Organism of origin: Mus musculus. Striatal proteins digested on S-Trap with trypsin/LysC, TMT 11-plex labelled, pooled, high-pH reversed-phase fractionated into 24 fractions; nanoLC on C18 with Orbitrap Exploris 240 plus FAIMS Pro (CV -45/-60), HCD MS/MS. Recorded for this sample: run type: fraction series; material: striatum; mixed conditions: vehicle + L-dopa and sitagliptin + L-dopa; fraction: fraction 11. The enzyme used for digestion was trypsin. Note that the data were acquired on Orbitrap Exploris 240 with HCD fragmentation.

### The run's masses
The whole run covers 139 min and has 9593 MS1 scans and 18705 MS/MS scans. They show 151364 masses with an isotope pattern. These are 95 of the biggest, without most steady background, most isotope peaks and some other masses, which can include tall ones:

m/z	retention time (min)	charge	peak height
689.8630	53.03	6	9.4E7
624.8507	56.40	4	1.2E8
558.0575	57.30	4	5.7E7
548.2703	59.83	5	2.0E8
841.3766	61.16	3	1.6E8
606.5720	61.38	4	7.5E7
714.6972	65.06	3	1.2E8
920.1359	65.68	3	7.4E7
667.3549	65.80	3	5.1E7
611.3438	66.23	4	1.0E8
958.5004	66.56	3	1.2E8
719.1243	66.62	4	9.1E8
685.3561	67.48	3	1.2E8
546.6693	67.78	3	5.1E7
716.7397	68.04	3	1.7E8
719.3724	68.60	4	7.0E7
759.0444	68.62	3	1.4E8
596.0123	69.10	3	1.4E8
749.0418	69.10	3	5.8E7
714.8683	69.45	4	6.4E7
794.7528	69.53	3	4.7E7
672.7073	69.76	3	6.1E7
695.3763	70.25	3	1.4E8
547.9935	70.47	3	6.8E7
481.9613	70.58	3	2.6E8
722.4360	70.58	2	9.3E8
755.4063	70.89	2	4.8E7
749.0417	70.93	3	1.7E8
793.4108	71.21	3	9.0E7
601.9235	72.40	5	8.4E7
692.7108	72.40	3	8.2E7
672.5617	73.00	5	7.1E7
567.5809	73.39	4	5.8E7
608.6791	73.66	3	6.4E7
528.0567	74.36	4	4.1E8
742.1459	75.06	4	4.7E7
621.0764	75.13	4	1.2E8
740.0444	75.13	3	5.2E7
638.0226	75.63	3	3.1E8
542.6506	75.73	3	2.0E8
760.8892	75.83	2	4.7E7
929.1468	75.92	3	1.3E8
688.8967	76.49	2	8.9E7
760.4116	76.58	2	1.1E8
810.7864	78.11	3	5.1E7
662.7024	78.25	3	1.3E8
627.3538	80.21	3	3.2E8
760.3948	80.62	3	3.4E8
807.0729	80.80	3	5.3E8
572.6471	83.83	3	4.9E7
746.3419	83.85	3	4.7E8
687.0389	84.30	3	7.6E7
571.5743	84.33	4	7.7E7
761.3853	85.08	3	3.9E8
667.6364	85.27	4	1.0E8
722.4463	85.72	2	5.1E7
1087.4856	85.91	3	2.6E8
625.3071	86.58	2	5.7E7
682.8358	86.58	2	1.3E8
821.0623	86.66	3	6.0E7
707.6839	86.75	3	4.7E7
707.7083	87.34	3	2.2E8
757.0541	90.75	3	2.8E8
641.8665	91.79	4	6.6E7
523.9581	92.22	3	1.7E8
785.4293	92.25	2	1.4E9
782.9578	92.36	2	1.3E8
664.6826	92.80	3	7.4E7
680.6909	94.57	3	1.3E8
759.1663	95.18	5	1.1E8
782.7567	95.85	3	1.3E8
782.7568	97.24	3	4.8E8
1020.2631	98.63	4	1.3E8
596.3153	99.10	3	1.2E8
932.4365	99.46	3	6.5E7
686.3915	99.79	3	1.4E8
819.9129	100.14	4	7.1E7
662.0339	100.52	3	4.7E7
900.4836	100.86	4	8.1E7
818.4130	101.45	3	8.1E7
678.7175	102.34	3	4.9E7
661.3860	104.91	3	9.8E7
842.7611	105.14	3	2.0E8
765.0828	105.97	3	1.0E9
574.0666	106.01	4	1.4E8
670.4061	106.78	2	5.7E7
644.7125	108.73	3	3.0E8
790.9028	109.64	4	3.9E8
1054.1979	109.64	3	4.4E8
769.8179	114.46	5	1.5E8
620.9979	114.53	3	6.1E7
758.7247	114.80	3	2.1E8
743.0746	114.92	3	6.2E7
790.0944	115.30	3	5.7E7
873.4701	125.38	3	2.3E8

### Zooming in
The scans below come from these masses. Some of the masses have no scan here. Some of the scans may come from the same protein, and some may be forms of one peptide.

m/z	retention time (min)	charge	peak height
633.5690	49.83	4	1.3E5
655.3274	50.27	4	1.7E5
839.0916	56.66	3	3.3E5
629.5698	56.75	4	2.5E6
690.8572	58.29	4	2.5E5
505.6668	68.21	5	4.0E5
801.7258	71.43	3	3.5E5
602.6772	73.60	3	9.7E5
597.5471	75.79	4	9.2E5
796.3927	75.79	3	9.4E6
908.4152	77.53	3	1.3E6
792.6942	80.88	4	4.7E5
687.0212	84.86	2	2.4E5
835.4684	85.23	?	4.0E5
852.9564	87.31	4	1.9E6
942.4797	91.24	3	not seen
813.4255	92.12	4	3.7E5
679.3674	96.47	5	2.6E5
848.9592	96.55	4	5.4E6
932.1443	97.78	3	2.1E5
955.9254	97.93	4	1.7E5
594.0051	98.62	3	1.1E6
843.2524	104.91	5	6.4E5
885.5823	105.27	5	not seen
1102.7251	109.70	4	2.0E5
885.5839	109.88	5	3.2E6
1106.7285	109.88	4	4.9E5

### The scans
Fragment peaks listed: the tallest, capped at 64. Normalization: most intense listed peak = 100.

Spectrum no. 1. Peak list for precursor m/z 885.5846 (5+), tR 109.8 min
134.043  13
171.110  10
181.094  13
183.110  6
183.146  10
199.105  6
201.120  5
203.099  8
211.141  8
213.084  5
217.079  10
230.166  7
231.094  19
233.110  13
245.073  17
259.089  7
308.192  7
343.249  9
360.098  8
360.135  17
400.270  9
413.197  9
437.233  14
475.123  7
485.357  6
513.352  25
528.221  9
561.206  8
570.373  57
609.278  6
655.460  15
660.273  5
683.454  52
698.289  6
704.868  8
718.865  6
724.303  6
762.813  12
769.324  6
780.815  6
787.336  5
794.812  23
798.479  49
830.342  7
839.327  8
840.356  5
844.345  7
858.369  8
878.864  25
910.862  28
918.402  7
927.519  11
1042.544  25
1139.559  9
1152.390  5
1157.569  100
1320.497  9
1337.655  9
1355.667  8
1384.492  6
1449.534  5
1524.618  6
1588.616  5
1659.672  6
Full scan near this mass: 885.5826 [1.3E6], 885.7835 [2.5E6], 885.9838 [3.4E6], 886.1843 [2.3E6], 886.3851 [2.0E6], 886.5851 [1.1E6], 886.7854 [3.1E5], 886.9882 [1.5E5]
Best hit: [+229.1629]-LGLGIDEDDPTVDDTSAAVTEEMPPLEGDDDTSRM[+15.9949]EEVD
Estimated probability: 90%
Also possible: none in contention
Fragment annotation: 134.04: y1 | 171.11: internal-GL | 181.09: internal-PT-H2O | 183.11: internal-TV-H2O | 183.15: internal-PL-CO | 199.11: internal-PT | 201.12: internal-TV | 203.10: internal-TE-CO | 211.14: internal-PL | 213.08: internal-DP | 217.08: internal-DT | 230.17: cleaved tag | 231.09: internal-TE | 233.11: y2 | 245.07: internal-DE | 259.09: internal-EE | 308.19: internal-PPL | 343.25: b1 | 360.10: internal-DED | 360.14: internal-TEE | 400.27: b2 | 413.20: internal-DPTV | 437.23: internal-PPLE | 475.12: internal-DEDD | 485.36: a3 | 513.35: b3 | 528.22: internal-PTVDD | 570.37: b4 | 609.28: internal-PPLEGD | 655.46: a5 | 683.45: b5 | 798.48: b6 | 878.86: y16-CH4SO^2+ | 910.86: y16^2+ | 918.40: y8-CH4SO | 927.52: b7 | 1042.54: b8 | 1139.56: b9-H2O | 1157.57: b9 | 1320.50: y12-CH4SO | 1337.66: b11-H2O | 1355.67: b11 | 1384.49: y12 | 1449.53: y13-CH4SO | 1659.67: y15-CH4SO

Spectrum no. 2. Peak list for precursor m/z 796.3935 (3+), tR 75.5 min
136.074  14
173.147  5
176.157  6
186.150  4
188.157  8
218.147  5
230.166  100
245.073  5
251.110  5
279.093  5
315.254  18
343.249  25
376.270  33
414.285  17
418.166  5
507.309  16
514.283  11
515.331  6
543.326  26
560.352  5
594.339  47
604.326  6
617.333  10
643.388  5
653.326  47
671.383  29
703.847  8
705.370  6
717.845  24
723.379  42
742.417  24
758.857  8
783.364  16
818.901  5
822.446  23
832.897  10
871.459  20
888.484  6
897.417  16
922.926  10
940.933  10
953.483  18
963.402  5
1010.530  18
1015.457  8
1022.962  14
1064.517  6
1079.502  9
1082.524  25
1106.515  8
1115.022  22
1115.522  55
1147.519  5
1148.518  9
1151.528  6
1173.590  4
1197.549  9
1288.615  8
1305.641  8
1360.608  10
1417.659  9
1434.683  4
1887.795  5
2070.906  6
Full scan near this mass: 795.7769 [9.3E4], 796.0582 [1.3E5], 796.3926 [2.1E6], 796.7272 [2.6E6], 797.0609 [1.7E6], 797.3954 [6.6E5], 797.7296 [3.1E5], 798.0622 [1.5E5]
Best hit: [+229.1629]-LAEQAERYDEMVESMK[+229.1629]
Estimated probability: 99%
Also possible: none in contention
Fragment annotation: 136.07: imm Y | 230.17: cleaved tag | 245.07: internal-DE | 279.09: internal-YD | 315.25: a1 | 343.25: b1 | 376.27: y1 | 414.29: b2 | 507.31: y2 | 514.28: b7^2+ | 515.33: a3 | 543.33: b3 | 594.34: y3 | 643.39: a4 | 653.33: b9^2+ | 671.38: b4 | 705.37: y4-H2O | 717.85: b10^2+ | 723.38: y4 | 742.42: b5 | 758.86: y10^2+ | 783.36: b11^2+ | 822.45: y5 | 832.90: b12^2+ | 871.46: b6 | 897.42: b13^2+ | 922.93: y13^2+ | 940.93: b14^2+ | 953.48: y6 | 1010.53: b7-NH3 | 1022.96: y15^2+ | 1064.52: y7-H2O | 1082.52: y7 | 1173.59: b8-NH3 | 1197.55: y8 | 1288.62: b9-NH3 | 1305.64: b9 | 1360.61: y9 | 1417.66: b10-NH3 | 1434.68: b10

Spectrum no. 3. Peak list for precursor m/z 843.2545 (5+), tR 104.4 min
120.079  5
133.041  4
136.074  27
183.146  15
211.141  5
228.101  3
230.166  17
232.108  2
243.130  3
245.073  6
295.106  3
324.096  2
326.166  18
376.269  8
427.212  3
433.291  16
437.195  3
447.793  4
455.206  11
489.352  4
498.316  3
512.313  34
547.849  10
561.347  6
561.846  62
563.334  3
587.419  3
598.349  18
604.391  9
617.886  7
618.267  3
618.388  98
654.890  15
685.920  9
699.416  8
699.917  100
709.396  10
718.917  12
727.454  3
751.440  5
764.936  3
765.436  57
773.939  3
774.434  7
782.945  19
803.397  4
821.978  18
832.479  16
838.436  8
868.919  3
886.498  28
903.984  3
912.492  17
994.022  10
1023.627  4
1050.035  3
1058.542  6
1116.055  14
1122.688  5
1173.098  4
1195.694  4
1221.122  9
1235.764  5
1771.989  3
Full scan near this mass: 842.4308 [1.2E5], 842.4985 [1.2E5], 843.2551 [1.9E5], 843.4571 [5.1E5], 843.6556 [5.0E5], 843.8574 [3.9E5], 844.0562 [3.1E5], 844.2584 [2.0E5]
Best hit: [+229.1629]-K[+229.1629]HGLEVIYMIEPIDEYC[+57.0215]VQQLK[+229.1629]EFEGK[+229.1629]
Estimated probability: 99%
Also possible: none in contention
Fragment annotation: 120.08: imm F | 133.04: imm C(cam) | 136.07: imm Y | 183.15: internal-PI-CO | 211.14: internal-PI | 230.17: cleaved tag | 243.13: internal-LE | 245.07: internal-DE | 295.11: internal-YM | 324.10: internal-YC[+57.0215] | 326.17: internal-PID | 376.27: y1 | 433.29: y2 | 447.79: b4^2+ | 455.21: internal-EPID | 512.31: b5^2+ | 561.85: b6^2+ | 587.42: b1 | 598.35: y6^2+ | 618.27: internal-PIDEY | 618.39: b7^2+ | 654.89: y7^2+ | 699.92: b8^2+ | 709.40: y4 | 718.92: y8^2+ | 727.45: internal-QQLK[+229.1629] | 765.44: b9^2+ | 773.94: y9-H2O^2+ | 774.43: y9-NH3^2+ | 782.95: y9^2+ | 821.98: b10^2+ | 832.48: y10^2+ | 838.44: y5 | 886.50: b11^2+ | 903.98: y11-NH3^2+ | 912.49: y11^2+ | 994.02: y12^2+ | 1023.63: b5 | 1050.04: y13-NH3^2+ | 1058.54: y13^2+ | 1116.06: y14^2+ | 1122.69: b6 | 1195.69: y6 | 1221.12: y16^2+ | 1235.76: b7 | 1771.99: b11

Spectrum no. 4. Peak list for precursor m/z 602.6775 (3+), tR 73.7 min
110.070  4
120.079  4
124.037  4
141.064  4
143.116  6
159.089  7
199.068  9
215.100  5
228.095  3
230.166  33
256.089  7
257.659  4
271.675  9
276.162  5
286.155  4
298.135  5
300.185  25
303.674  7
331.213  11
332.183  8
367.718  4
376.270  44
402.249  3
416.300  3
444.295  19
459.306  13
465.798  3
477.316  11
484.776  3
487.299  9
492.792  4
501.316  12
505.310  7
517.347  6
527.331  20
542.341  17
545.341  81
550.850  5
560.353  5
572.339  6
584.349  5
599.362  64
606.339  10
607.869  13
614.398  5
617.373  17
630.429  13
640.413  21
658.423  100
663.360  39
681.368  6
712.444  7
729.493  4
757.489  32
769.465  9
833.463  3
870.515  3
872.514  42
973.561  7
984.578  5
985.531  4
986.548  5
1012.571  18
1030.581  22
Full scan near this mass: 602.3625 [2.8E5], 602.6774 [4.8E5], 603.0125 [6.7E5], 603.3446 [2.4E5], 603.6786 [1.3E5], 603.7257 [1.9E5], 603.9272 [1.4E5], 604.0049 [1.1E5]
Best hit: not identified

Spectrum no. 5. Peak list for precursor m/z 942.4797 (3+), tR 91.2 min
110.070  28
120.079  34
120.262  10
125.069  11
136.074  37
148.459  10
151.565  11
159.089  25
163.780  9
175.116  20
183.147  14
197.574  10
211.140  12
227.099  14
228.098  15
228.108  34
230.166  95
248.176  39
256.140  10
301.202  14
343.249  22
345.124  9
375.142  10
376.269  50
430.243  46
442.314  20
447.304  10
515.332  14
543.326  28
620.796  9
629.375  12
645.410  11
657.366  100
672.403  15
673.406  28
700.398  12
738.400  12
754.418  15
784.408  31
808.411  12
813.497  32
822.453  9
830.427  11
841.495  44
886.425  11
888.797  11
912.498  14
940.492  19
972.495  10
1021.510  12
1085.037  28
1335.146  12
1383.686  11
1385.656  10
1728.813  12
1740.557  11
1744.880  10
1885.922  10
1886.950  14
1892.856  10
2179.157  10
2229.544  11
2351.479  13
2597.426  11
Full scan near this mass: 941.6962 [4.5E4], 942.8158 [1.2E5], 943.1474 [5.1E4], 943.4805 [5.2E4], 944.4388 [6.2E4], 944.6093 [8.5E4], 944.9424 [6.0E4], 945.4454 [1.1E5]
Best hit: [+229.1629]-AELNPWPEYINTRLDMYNK[+229.1629]
Estimated probability: 99%
Also possible: none in contention
Fragment annotation: 136.07: imm Y | 159.09: imm W | 230.17: cleaved tag | 301.20: b1 | 376.27: y1 | 430.24: b2 | 515.33: a3 | 543.33: b3 | 629.38: a4 | 657.37: b4 | 754.42: b5 | 784.41: y4 | 830.43: y11^2+ | 912.50: a6 | 940.49: b6 | 1021.51: b15^2+ | 1085.04: y15^2+ | 1885.92: y13

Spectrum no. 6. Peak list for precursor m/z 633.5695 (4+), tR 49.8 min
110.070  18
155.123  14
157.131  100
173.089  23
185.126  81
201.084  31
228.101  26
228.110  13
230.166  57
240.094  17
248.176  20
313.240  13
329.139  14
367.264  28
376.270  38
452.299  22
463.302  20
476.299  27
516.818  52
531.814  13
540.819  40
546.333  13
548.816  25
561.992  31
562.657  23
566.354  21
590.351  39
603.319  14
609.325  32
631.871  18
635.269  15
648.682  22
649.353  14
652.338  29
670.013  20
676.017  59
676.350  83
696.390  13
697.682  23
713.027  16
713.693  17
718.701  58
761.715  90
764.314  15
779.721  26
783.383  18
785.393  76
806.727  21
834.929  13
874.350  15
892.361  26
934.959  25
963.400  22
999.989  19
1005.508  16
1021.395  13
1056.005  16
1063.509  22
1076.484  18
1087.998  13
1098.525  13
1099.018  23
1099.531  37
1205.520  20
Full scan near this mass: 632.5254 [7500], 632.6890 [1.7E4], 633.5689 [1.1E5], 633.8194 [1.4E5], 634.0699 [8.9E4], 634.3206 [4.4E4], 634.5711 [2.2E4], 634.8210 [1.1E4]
Best hit: LAEQAERYDEM[+15.9949]VESMK[+229.1629]K[+229.1629]
Estimated probability: 99%
Also possible: none in contention
Fragment annotation: 157.13: a2 | 185.13: b2 | 230.17: cleaved tag | 329.14: internal-AEQ | 367.26: y2^2+ | 376.27: y1 | 476.30: y4^2+ | 531.81: y5-H2O^2+ | 540.82: y5^2+ | 590.35: y6^2+ | 806.73: y16^3+ | 1076.48: b9 | 1205.52: b10

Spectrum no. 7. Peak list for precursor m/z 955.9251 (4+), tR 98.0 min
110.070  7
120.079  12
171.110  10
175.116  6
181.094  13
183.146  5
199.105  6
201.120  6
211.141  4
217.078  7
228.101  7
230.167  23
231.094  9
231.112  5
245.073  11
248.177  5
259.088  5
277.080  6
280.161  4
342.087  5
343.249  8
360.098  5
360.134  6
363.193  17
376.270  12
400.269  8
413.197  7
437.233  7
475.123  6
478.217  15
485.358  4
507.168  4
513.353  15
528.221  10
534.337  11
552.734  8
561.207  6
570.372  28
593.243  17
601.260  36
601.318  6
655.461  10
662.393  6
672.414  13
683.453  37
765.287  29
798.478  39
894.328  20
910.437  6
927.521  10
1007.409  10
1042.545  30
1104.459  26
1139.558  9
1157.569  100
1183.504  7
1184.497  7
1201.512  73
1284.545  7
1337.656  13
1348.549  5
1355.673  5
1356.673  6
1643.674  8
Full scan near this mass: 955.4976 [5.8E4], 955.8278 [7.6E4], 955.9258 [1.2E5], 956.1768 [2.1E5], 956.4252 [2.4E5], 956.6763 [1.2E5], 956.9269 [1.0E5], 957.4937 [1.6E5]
Relative to scan 1, this peptide measures about 603.22 Da lighter. Shared peaks include scan 1's b3, b4, b5, b6, b7, b8, b9 and b11.
Best hit: [+229.1629]-LGLGIDEDDPTVDDTSAAVTEEM[+15.9949]PPLEGDDDTSR
Estimated probability: 99%
Also possible: none in contention
Fragment annotation: 171.11: internal-GL | 175.12: y1 | 181.09: internal-PT-H2O | 183.15: internal-PL-CO | 199.11: internal-PT | 201.12: internal-TV | 211.14: internal-PL | 217.08: internal-DT | 230.17: cleaved tag | 231.09: internal-TE | 245.07: internal-DE | 259.09: internal-EE | 277.08: internal-EM[+15.9949] | 342.09: internal-DED-H2O | 343.25: b1 | 360.10: internal-DED | 360.13: internal-TEE | 363.19: y3 | 400.27: b2 | 413.20: internal-DPTV | 437.23: internal-PPLE | 475.12: internal-DEDD | 478.22: y4 | 485.36: a3 | 507.17: internal-TEEM[+15.9949] | 513.35: b3 | 528.22: internal-PTVDD | 552.73: y10^2+ | 570.37: b4 | 593.24: y5 | 601.26: y11^2+ | 655.46: a5 | 683.45: b5 | 765.29: y7 | 798.48: b6 | 894.33: y8 | 927.52: b7 | 1007.41: y9 | 1042.55: b8 | 1104.46: y10 | 1139.56: b9-H2O | 1157.57: b9 | 1183.50: y11-H2O | 1184.50: y11-NH3 | 1201.51: y11 | 1284.55: y12-CH4SO | 1337.66: b11-H2O | 1348.55: y12 | 1355.67: b11 | 1356.67: b11 isotope | 1643.67: y15-CH4SO

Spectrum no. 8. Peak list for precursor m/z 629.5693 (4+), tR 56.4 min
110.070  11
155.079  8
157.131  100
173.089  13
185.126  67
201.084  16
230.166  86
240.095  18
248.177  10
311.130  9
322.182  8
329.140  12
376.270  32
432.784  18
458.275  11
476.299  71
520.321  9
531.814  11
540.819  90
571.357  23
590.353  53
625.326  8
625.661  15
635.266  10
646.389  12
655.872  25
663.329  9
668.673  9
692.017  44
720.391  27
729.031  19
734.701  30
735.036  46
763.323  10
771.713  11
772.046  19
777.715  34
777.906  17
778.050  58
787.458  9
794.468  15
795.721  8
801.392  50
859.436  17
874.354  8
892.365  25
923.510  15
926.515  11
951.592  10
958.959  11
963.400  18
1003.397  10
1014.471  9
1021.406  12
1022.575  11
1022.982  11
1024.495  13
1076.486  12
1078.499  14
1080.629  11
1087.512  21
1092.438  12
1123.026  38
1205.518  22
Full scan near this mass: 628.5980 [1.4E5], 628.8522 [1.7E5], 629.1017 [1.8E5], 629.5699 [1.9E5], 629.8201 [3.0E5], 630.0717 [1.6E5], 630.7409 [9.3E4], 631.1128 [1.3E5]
Relative to scan 6, the neutral mass is about 16.00 Da lighter. Shared peaks include scan 6's b2, b9, b10, y1, y4^2+, y5^2+ and y6^2+. Shifted by that mass, divided by the ion's charge: scan 6's y16^3+ to 801.39.
Best hit: LAEQAERYDEMVESMK[+229.1629]K[+229.1629]
Estimated probability: 99%
Also possible: none in contention
Fragment annotation: 157.13: a2 | 173.09: internal-AE-CO | 185.13: b2 | 201.08: internal-AE | 230.17: cleaved tag | 311.13: internal-AEQ-H2O | 329.14: internal-AEQ | 376.27: y1 | 432.78: y3^2+ | 476.30: y4^2+ | 531.81: y5-H2O^2+ | 540.82: y5^2+ | 590.35: y6^2+ | 625.33: y11^3+ | 625.66: y11^3+ isotope | 655.87: y7^2+ | 692.02: y13^3+ | 720.39: y8^2+ | 734.70: y14^3+ | 735.04: y14^3+ isotope | 777.72: y15^3+ | 777.91: y9^2+ | 778.05: y15^3+ isotope | 801.39: y16^3+ | 859.44: y10^2+ | 951.59: y4 | 1076.49: b9 | 1080.63: y5 | 1205.52: b10

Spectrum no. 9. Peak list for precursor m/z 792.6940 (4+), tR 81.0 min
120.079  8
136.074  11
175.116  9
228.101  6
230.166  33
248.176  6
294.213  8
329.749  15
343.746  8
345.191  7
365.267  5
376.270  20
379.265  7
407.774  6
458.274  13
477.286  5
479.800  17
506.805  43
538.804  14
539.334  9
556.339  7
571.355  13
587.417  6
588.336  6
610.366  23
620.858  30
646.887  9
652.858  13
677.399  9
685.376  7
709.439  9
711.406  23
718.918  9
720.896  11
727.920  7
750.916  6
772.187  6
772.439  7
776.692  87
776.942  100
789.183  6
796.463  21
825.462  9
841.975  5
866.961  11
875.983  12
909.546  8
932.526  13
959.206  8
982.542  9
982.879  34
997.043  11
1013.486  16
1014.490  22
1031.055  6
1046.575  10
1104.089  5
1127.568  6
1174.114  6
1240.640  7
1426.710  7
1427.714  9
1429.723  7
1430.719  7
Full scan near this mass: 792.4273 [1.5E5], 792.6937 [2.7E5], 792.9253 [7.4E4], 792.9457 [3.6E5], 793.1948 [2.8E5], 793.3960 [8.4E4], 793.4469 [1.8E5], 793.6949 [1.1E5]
Best hit: [+229.1629]-K[+229.1629]VAGM[+15.9949]DVELTVEERNLLSVAYK[+229.1629]
Estimated probability: 99%
Also possible: none in contention
Fragment annotation: 136.07: imm Y | 230.17: cleaved tag | 294.21: b1^2+ | 343.75: b2^2+ | 376.27: y1 | 379.27: b3^2+ | 407.77: b4^2+ | 538.80: b6^2+ | 539.33: y2 | 587.42: b1 | 588.34: b7^2+ | 610.37: y3 | 646.89: y9^2+ | 652.86: b8^2+ | 709.44: y4 | 711.41: y10^2+ | 750.92: b10-H2O^2+ | 776.69: p-CH4SO^4+ | 776.94: p-CH4SO^4+ isotope | 796.46: y5 | 825.46: y12^2+ | 875.98: y13^2+ | 909.55: y6 | 932.53: y14^2+ | 997.04: y15^2+ | 1046.58: y16^2+ | 1104.09: y17^2+

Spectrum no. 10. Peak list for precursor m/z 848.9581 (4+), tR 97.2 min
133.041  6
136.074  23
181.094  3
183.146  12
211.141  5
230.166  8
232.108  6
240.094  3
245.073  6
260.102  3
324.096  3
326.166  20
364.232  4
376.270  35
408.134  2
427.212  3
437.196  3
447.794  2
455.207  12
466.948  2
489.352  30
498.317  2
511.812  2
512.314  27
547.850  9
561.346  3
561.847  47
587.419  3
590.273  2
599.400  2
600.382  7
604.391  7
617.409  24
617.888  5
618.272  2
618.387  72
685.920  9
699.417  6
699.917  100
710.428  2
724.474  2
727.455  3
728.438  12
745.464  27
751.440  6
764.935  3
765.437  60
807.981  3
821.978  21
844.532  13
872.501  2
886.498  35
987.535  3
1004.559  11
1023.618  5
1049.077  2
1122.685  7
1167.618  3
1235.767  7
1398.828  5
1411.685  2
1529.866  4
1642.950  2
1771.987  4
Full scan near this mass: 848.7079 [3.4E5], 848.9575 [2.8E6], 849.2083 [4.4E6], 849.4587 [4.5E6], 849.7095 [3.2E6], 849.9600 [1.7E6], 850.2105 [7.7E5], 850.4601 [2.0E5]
Against scan 3, the neutral mass is about 819.43 Da lighter. Shared peaks include scan 3's b7, b7^2+, b8^2+, b9^2+, b10^2+, b11, b11^2+ and y1.
Best hit: [+229.1629]-K[+229.1629]HGLEVIYMIEPIDEYC[+57.0215]VQQLK[+229.1629]
Estimated probability: 99%
Also possible: none in contention
Fragment annotation: 133.04: imm C(cam) | 136.07: imm Y | 183.15: internal-PI-CO | 211.14: internal-PI | 230.17: cleaved tag | 232.11: internal-C[+57.0215]V-CO | 245.07: internal-DE | 260.10: internal-C[+57.0215]V | 324.10: internal-YC[+57.0215] | 326.17: internal-PID | 376.27: y1 | 408.13: internal-DEY | 447.79: b4^2+ | 455.21: internal-EPID | 466.95: b8^3+ | 489.35: y2 | 512.31: b5^2+ | 561.85: b6^2+ | 587.42: b1 | 599.40: y3-H2O | 600.38: y3-NH3 | 617.41: y3 | 618.39: b7^2+ | 699.92: b8^2+ | 724.47: b2 | 727.46: y4-H2O | 728.44: y4-NH3 | 745.46: y4 | 765.44: b9^2+ | 821.98: b10^2+ | 844.53: y5 | 886.50: b11^2+ | 987.54: y6-NH3 | 1004.56: y6 | 1023.62: b5 | 1049.08: b14^2+ | 1122.69: b6 | 1167.62: y7 | 1235.77: b7 | 1398.83: b8 | 1411.69: y9 | 1529.87: b9 | 1642.95: b10 | 1771.99: b11

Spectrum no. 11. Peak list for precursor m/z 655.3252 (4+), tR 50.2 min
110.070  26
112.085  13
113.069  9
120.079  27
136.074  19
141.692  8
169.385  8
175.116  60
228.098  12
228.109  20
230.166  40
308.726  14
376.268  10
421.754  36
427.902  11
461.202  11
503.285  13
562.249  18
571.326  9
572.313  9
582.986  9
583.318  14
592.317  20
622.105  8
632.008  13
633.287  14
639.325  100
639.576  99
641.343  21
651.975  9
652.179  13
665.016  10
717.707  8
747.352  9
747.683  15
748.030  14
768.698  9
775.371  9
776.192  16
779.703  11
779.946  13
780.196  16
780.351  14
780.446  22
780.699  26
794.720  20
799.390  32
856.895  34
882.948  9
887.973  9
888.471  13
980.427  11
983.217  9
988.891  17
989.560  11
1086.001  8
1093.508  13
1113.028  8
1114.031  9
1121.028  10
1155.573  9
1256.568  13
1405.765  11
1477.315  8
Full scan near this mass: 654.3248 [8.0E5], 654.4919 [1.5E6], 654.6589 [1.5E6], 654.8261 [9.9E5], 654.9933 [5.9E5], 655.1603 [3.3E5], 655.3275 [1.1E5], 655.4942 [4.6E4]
Best hit: [+229.1629]-M[+15.9949]K[+229.1629]GDYHRYLAEFATGNDR
Estimated probability: 99%
Also possible: none in contention
Fragment annotation: 110.07: imm H | 112.09: imm R-NH3 | 120.08: imm F | 136.07: imm Y | 175.12: y1 | 230.17: cleaved tag | 461.20: y4 | 562.25: y5 | 633.29: y6 | 639.33: p-CH4SO^4+ | 639.58: p-CH4SO^4+ isotope | 748.03: y17^3+ | 775.37: y13^2+ | 780.35: y7 | 856.90: y14^2+ | 980.43: y9 | 1093.51: y10 | 1113.03: y17-NH3^2+ | 1256.57: y11

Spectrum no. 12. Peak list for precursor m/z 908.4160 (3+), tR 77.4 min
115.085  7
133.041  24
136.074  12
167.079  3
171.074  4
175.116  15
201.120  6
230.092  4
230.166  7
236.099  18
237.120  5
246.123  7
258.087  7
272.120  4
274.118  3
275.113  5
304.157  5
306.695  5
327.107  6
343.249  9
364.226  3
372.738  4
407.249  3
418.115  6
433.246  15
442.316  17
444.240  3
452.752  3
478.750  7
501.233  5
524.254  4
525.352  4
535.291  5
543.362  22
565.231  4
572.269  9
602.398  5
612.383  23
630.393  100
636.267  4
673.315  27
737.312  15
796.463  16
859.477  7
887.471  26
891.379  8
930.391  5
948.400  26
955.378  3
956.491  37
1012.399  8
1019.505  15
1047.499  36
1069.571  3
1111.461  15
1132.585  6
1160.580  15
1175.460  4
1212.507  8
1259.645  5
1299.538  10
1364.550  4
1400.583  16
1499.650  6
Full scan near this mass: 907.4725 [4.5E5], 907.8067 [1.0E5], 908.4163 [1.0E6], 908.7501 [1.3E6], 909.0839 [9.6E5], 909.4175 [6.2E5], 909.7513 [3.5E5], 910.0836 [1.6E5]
Best hit: [+229.1629]-LVTSPC[+57.0215]C[+57.0215]IVTSTYGW[+31.9898]TANM[+15.9949]ER
Estimated probability: 90%
Also possible: none in contention
Fragment annotation: 133.04: imm C(cam) | 136.07: imm Y | 175.12: y1 | 201.12: internal-VT | 230.09: internal-PC[+57.0215]-CO | 230.17: cleaved tag | 246.12: internal-C[+57.0215]I-CO | 258.09: internal-PC[+57.0215] | 274.12: internal-C[+57.0215]I | 304.16: y2 | 343.25: b1 | 418.12: internal-PC[+57.0215]C[+57.0215] | 442.32: b2 | 501.23: y4-CH4SO | 525.35: b3-H2O | 543.36: b3 | 565.23: y4 | 572.27: y5-CH4SO | 602.40: a4 | 612.38: b4-H2O | 630.39: b4 | 636.27: y5 | 673.32: y6-CH4SO | 737.31: y6 | 859.48: a6 | 887.47: b6 | 891.38: y7-CH4SO | 948.40: y8-CH4SO | 955.38: y7 | 1012.40: y8 | 1019.51: a7 | 1047.50: b7 | 1111.46: y9-CH4SO | 1132.59: a8 | 1160.58: b8 | 1175.46: y9 | 1212.51: y10-CH4SO | 1259.65: b9 | 1299.54: y11-CH4SO | 1400.58: y12-CH4SO | 1499.65: y13-CH4SO

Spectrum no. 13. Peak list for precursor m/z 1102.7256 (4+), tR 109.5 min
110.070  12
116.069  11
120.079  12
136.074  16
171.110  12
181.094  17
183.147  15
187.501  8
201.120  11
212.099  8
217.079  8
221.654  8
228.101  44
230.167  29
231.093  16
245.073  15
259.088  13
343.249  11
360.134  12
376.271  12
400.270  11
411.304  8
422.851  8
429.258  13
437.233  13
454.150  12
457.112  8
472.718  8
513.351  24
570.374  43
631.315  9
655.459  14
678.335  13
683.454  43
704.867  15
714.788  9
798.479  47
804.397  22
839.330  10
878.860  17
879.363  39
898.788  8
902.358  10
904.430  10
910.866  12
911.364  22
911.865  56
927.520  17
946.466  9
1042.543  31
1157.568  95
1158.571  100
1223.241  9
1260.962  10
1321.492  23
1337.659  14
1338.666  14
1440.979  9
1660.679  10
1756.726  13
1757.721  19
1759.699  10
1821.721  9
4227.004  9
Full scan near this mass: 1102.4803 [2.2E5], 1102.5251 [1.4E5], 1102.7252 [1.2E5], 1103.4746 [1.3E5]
Compared with scan 1, this peptide measures about 16.01 Da lighter. Shared peaks include scan 1's b2, b3, b4, b5, b6, b7, b8 and b9.
Best hit: [+229.1629]-LGLGIDEDDPTVDDTSAAVTEEMPPLEGDDDTSRMEEVD
Estimated probability: 60%
Also possible: another sequence or form (prob. 40%)
Fragment annotation: 230.17: cleaved tag | 343.25: b1 | 360.13: internal-TEE | 400.27: b2 | 437.23: internal-PPLE | 513.35: b3 | 570.37: b4 | 655.46: a5 | 683.45: b5 | 798.48: b6 | 927.52: b7 | 1042.54: b8 | 1157.57: b9 | 1158.57: b9 isotope | 1337.66: b11-H2O | 1338.67: b11-H2O isotope

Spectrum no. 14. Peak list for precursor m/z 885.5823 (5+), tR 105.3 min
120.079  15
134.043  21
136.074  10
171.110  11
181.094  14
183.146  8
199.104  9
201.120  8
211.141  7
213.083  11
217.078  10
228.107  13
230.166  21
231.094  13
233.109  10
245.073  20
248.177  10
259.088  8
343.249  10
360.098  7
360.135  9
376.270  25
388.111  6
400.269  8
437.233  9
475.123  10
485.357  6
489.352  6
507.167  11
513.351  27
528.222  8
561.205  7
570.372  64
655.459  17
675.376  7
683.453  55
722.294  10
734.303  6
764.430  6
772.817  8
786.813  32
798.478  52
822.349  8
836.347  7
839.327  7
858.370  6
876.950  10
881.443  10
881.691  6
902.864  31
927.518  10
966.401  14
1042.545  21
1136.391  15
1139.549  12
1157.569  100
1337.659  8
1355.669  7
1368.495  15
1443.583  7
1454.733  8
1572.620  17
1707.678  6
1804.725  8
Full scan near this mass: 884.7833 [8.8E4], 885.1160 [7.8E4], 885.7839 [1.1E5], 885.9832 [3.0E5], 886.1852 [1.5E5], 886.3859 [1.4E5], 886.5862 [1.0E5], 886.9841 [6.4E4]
The same precursor as scan 1, but 5 min earlier. A modification may sit on another residue here, which would move the fragments between the two sites. Recurring here: scan 1's b5, b6, b7, b8, b9, b11, y1 and y2.
Best hit: [+229.1629]-LGLGIDEDDPTVDDTSAAVTEEM[+15.9949]PPLEGDDDTSRMEEVD
Estimated probability: 90%
Also possible: none in contention
Fragment annotation: 134.04: y1 | 171.11: internal-GL | 181.09: internal-PT-H2O | 183.15: internal-PL-CO | 199.10: internal-PT | 201.12: internal-TV | 211.14: internal-PL | 213.08: internal-DP | 217.08: internal-DT | 230.17: cleaved tag | 231.09: internal-TE | 233.11: y2 | 245.07: internal-DE | 259.09: internal-EE | 343.25: b1 | 360.10: internal-DED | 360.14: internal-TEE | 400.27: b2 | 437.23: internal-PPLE | 475.12: internal-DEDD | 485.36: a3 | 507.17: internal-TEEM[+15.9949] | 513.35: b3 | 528.22: internal-PTVDD | 570.37: b4 | 655.46: a5 | 683.45: b5 | 798.48: b6 | 902.86: y16^2+ | 927.52: b7 | 966.40: y8 | 1042.55: b8 | 1139.55: b9-H2O | 1157.57: b9 | 1337.66: b11-H2O | 1355.67: b11 | 1368.50: y12 | 1454.73: b12 | 1707.68: y15 | 1804.73: y16

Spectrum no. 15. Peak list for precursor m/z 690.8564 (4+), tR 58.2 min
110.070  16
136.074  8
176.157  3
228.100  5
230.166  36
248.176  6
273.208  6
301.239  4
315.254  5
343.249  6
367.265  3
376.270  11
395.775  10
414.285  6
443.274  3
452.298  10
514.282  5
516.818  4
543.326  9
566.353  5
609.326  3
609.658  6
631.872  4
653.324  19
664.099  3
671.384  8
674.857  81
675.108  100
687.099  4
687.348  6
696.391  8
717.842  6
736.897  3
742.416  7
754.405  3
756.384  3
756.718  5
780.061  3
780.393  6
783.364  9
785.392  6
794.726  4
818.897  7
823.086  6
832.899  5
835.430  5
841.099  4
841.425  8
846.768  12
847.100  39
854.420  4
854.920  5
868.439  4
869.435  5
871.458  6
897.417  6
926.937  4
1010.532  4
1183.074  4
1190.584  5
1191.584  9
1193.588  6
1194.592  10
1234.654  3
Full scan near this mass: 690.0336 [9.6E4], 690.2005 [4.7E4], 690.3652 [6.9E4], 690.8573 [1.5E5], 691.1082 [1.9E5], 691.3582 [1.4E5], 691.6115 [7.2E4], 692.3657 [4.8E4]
Against scan 2, this peptide measures about 373.24 Da heavier. Recurring here: that scan's b6, b7^2+, b9^2+, b10^2+, b11^2+, b12^2+, b13^2+ and y1.
Best hit: [+229.1629]-LAEQAERYDEMVESM[+15.9949]K[+229.1629]K[+229.1629]
Estimated probability: 99%
Also possible: none in contention
Fragment annotation: 136.07: imm Y | 230.17: cleaved tag | 315.25: a1 | 343.25: b1 | 367.27: y2^2+ | 376.27: y1 | 414.29: b2 | 514.28: b7^2+ | 543.33: b3 | 653.32: b9^2+ | 671.38: b4 | 674.86: p-CH4SO^4+ | 675.11: p-CH4SO^4+ isotope | 717.84: b10^2+ | 742.42: b5 | 783.36: b11^2+ | 832.90: b12^2+ | 871.46: b6 | 897.42: b13^2+ | 1010.53: b7-NH3

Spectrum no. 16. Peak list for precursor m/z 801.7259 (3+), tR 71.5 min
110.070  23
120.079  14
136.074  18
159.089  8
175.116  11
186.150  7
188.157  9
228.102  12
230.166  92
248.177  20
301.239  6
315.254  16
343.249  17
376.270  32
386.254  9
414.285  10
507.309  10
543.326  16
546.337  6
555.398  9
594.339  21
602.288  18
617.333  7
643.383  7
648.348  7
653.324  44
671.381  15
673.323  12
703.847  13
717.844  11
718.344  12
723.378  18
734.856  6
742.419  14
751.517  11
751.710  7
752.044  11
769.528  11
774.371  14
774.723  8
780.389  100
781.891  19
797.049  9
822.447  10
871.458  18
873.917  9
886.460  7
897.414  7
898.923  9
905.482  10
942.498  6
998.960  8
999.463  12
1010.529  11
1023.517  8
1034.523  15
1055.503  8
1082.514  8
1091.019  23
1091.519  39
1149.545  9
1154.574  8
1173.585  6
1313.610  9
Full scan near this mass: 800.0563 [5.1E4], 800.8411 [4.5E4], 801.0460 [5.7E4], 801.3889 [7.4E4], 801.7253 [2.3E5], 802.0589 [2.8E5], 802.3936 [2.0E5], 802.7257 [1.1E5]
Relative to scan 2, the neutral mass is about 16.00 Da heavier. Recurring here: scan 2's b6, b9^2+, b10^2+, y1, y2, y3, y4 and y5.
Best hit: [+229.1629]-LAEQAERYDEM[+15.9949]VESMK[+229.1629]
Estimated probability: 99%
Also possible: none in contention
Fragment annotation: 136.07: imm Y | 230.17: cleaved tag | 315.25: a1 | 343.25: b1 | 376.27: y1 | 414.29: b2 | 507.31: y2 | 543.33: b3 | 594.34: y3 | 653.32: b9^2+ | 671.38: b4 | 717.84: b10^2+ | 718.34: b10^2+ isotope | 723.38: y4 | 742.42: b5 | 780.39: p-CH4SO^3+ | 822.45: y5 | 871.46: b6 | 905.48: y6-CH4SO | 1010.53: b7-NH3 | 1034.52: y7-CH4SO | 1149.55: y8-CH4SO | 1173.59: b8-NH3

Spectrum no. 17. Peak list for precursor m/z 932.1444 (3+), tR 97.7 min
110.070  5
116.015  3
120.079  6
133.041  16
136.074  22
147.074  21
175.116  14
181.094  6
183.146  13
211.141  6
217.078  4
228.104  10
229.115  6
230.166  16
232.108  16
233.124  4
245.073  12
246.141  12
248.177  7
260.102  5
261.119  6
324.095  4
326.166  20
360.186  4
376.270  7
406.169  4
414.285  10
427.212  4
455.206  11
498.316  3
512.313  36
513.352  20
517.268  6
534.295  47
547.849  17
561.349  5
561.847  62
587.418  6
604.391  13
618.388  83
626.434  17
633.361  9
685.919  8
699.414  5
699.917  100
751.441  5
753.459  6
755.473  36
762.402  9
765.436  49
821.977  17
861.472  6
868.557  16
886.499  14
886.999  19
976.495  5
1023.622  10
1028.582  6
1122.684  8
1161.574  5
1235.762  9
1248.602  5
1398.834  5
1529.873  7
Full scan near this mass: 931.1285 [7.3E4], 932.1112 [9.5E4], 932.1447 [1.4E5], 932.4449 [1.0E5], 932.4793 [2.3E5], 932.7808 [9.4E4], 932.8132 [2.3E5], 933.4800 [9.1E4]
Against scan 10, the neutral mass is about 598.39 Da lighter. Shared peaks include that scan's b7, b7^2+, b8, b8^2+, b9, b9^2+, b10^2+ and b11^2+. Shifted by that mass: scan 10's y4 to 147.07 (y1 here), y5 to 246.14 (y2 here), y6 to 406.17 (y3 here).
Best hit: [+229.1629]-K[+229.1629]HGLEVIYMIEPIDEYC[+57.0215]VQ
Estimated probability: 99%
Also possible: none in contention
Fragment annotation: 110.07: imm H | 133.04: imm C(cam) | 136.07: imm Y | 147.07: y1 | 183.15: internal-PI-CO | 211.14: internal-PI | 217.08: internal-DE-CO | 229.12: y2-NH3 | 230.17: cleaved tag | 232.11: internal-C[+57.0215]V-CO | 245.07: internal-DE | 246.14: y2 | 260.10: internal-C[+57.0215]V | 324.10: internal-YC[+57.0215] | 326.17: internal-PID | 406.17: y3 | 455.21: internal-EPID | 512.31: b5^2+ | 561.85: b6^2+ | 587.42: b1 | 618.39: b7^2+ | 699.92: b8^2+ | 765.44: b9^2+ | 821.98: b10^2+ | 886.50: b11^2+ | 887.00: b11^2+ isotope | 1023.62: b5 | 1122.68: b6 | 1235.76: b7 | 1398.83: b8 | 1529.87: b9

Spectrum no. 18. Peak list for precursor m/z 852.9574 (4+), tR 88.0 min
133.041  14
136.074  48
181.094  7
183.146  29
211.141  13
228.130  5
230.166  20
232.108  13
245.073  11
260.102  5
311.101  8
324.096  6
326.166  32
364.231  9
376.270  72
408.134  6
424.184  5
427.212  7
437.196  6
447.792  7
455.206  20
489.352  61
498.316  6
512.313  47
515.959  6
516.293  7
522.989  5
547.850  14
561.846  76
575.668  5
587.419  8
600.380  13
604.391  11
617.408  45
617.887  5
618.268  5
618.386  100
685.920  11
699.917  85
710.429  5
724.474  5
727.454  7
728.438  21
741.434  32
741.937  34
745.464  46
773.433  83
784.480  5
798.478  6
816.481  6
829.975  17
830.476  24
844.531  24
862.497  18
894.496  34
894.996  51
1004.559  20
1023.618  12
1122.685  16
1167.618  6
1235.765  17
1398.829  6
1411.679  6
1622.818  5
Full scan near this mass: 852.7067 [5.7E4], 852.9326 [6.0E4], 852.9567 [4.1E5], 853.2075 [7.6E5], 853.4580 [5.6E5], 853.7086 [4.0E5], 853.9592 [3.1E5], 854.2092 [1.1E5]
Relative to scan 10, this peptide measures about 16.00 Da heavier. The peaks in common include that scan's y1, y2, y3, y4, y5, y6, y7 and y9. Shifted by that mass, divided by the ion's charge: scan 10's b9^2+ to 773.43, b10^2+ to 829.98, b11^2+ to 894.50.
Best hit: [+229.1629]-K[+229.1629]HGLEVIYM[+15.9949]IEPIDEYC[+57.0215]VQQLK[+229.1629]
Estimated probability: 99%
Also possible: none in contention
Fragment annotation: 133.04: imm C(cam) | 136.07: imm Y | 183.15: internal-PI-CO | 211.14: internal-PI | 228.13: internal-VQ | 230.17: cleaved tag | 232.11: internal-C[+57.0215]V-CO | 245.07: internal-DE | 260.10: internal-C[+57.0215]V | 311.10: internal-YM[+15.9949] | 324.10: internal-YC[+57.0215] | 326.17: internal-PID | 376.27: y1 | 408.13: internal-DEY | 424.18: internal-IYM[+15.9949] | 447.79: b4^2+ | 455.21: internal-EPID | 489.35: y2 | 512.31: b5^2+ | 515.96: b9^3+ | 516.29: b9^3+ isotope | 561.85: b6^2+ | 587.42: b1 | 600.38: y3-NH3 | 617.41: y3 | 618.27: internal-PIDEY | 618.39: b7^2+ | 699.92: b8^2+ | 724.47: b2 | 727.45: y4-H2O | 728.44: y4-NH3 | 745.46: y4 | 773.43: b9^2+ | 829.98: b10^2+ | 830.48: b10^2+ isotope | 844.53: y5 | 894.50: b11^2+ | 895.00: b11^2+ isotope | 1004.56: y6 | 1023.62: b5 | 1122.69: b6 | 1167.62: y7 | 1235.77: b7 | 1398.83: b8 | 1411.68: y9

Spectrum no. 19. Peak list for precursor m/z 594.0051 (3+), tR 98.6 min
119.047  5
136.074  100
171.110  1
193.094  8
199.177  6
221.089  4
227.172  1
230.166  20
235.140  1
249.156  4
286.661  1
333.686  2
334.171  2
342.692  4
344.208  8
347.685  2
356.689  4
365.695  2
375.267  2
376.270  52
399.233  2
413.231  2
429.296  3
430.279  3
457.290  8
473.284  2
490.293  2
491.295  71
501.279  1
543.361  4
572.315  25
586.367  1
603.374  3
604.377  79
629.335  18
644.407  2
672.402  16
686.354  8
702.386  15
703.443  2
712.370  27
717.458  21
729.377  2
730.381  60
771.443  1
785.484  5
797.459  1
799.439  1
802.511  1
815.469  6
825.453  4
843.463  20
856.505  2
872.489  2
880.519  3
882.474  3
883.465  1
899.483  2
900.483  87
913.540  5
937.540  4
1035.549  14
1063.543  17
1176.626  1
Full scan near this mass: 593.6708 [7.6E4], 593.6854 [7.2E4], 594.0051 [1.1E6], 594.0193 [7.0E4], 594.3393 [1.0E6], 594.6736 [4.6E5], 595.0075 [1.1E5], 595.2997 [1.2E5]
Best hit: [+229.1629]-NLDGTLGYLLDK[+229.1629]
Estimated probability: 99%
Also possible: none in contention
Fragment annotation: 136.07: imm Y | 171.11: internal-LG | 193.09: internal-GY-CO | 199.18: internal-LL-CO | 221.09: internal-GY | 227.17: internal-LL | 230.17: cleaved tag | 334.17: internal-LGY | 344.21: b1 | 376.27: y1 | 429.30: a2 | 457.29: b2 | 473.28: y2-H2O | 491.30: y2 | 572.32: b3 | 586.37: y3-H2O | 604.38: y3 | 629.34: b4 | 702.39: a5 | 712.37: b5-H2O | 717.46: y4 | 730.38: b5 | 815.47: a6 | 825.45: b6-H2O | 843.46: b6 | 872.49: a7 | 880.52: y5 | 882.47: b7-H2O | 883.47: b7-NH3 | 900.48: b7 | 937.54: y6 | 1035.55: a8 | 1063.54: b8 | 1176.63: b9
Probable second peptide in the scan: [+229.1629]-TVLELQYVLDK[+229.1629], charge 3, m/z 593.69; its peaks: 430.28: b2 | 543.36: b3 | 672.40: b4 | 703.44: y4 | 785.48: b5 | 913.54: b6

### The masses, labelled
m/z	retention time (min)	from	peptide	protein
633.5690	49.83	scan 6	LAEQAERYDEM[+15.9949]VESMK[+229.1629]K[+229.1629]	Ywhae
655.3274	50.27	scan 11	[+229.1629]-M[+15.9949]K[+229.1629]GDYHRYLAEFATGNDR	Ywhae
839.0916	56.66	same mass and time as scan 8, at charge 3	LAEQAERYDEMVESMK[+229.1629]K[+229.1629]	Ywhae
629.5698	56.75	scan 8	LAEQAERYDEMVESMK[+229.1629]K[+229.1629]	Ywhae
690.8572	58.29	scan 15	[+229.1629]-LAEQAERYDEMVESM[+15.9949]K[+229.1629]K[+229.1629]	Ywhae
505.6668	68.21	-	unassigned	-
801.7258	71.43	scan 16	[+229.1629]-LAEQAERYDEM[+15.9949]VESMK[+229.1629]	Ywhae
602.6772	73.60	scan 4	unassigned	-
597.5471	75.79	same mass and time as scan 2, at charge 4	[+229.1629]-LAEQAERYDEMVESMK[+229.1629]	Ywhae
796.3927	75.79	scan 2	[+229.1629]-LAEQAERYDEMVESMK[+229.1629]	Ywhae
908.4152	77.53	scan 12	[+229.1629]-LVTSPC[+57.0215]C[+57.0215]IVTSTYGW[+31.9898]TANM[+15.9949]ER	Hsp90aa1
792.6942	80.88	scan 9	[+229.1629]-K[+229.1629]VAGM[+15.9949]DVELTVEERNLLSVAYK[+229.1629]	Ywhae
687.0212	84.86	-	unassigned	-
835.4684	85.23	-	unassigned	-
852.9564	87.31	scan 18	[+229.1629]-K[+229.1629]HGLEVIYM[+15.9949]IEPIDEYC[+57.0215]VQQLK[+229.1629]	Hsp90aa1
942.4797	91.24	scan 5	[+229.1629]-AELNPWPEYINTRLDMYNK[+229.1629]	Tars1
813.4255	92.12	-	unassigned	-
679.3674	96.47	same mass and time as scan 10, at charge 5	[+229.1629]-K[+229.1629]HGLEVIYMIEPIDEYC[+57.0215]VQQLK[+229.1629]	Hsp90aa1
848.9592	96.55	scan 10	[+229.1629]-K[+229.1629]HGLEVIYMIEPIDEYC[+57.0215]VQQLK[+229.1629]	Hsp90aa1
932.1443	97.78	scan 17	[+229.1629]-K[+229.1629]HGLEVIYMIEPIDEYC[+57.0215]VQ	Hsp90aa1
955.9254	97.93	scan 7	[+229.1629]-LGLGIDEDDPTVDDTSAAVTEEM[+15.9949]PPLEGDDDTSR	Hsp90aa1
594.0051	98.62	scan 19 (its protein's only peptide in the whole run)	[+229.1629]-NLDGTLGYLLDK[+229.1629]	Zer1 (rests on one peptide)
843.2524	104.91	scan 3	[+229.1629]-K[+229.1629]HGLEVIYMIEPIDEYC[+57.0215]VQQLK[+229.1629]EFEGK[+229.1629]	Hsp90aa1
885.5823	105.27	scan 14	[+229.1629]-LGLGIDEDDPTVDDTSAAVTEEM[+15.9949]PPLEGDDDTSRMEEVD	Hsp90aa1
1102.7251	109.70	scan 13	[+229.1629]-LGLGIDEDDPTVDDTSAAVTEEMPPLEGDDDTSRMEEVD (uncertain)	Hsp90aa1, if the peptide is right
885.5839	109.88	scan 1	[+229.1629]-LGLGIDEDDPTVDDTSAAVTEEMPPLEGDDDTSRM[+15.9949]EEVD	Hsp90aa1
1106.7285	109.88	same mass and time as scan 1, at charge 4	[+229.1629]-LGLGIDEDDPTVDDTSAAVTEEMPPLEGDDDTSRM[+15.9949]EEVD	Hsp90aa1

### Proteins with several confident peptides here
- Scans 1, 3, 7, 10, 12, 14, 17 and 18: 6 peptides of Heat shock protein HSP 90-alpha (Hsp90aa1, P07901). These scans cover residues 514-540, 593-613 and 695-733 of its 733 residues. Scan 13 may belong here too.
- Scans 2, 6, 8, 9, 11, 15 and 16: 4 peptides of 14-3-3 protein epsilon (Ywhae, P62259). These scans cover residues 13-50 and 124-141 of its 255 residues.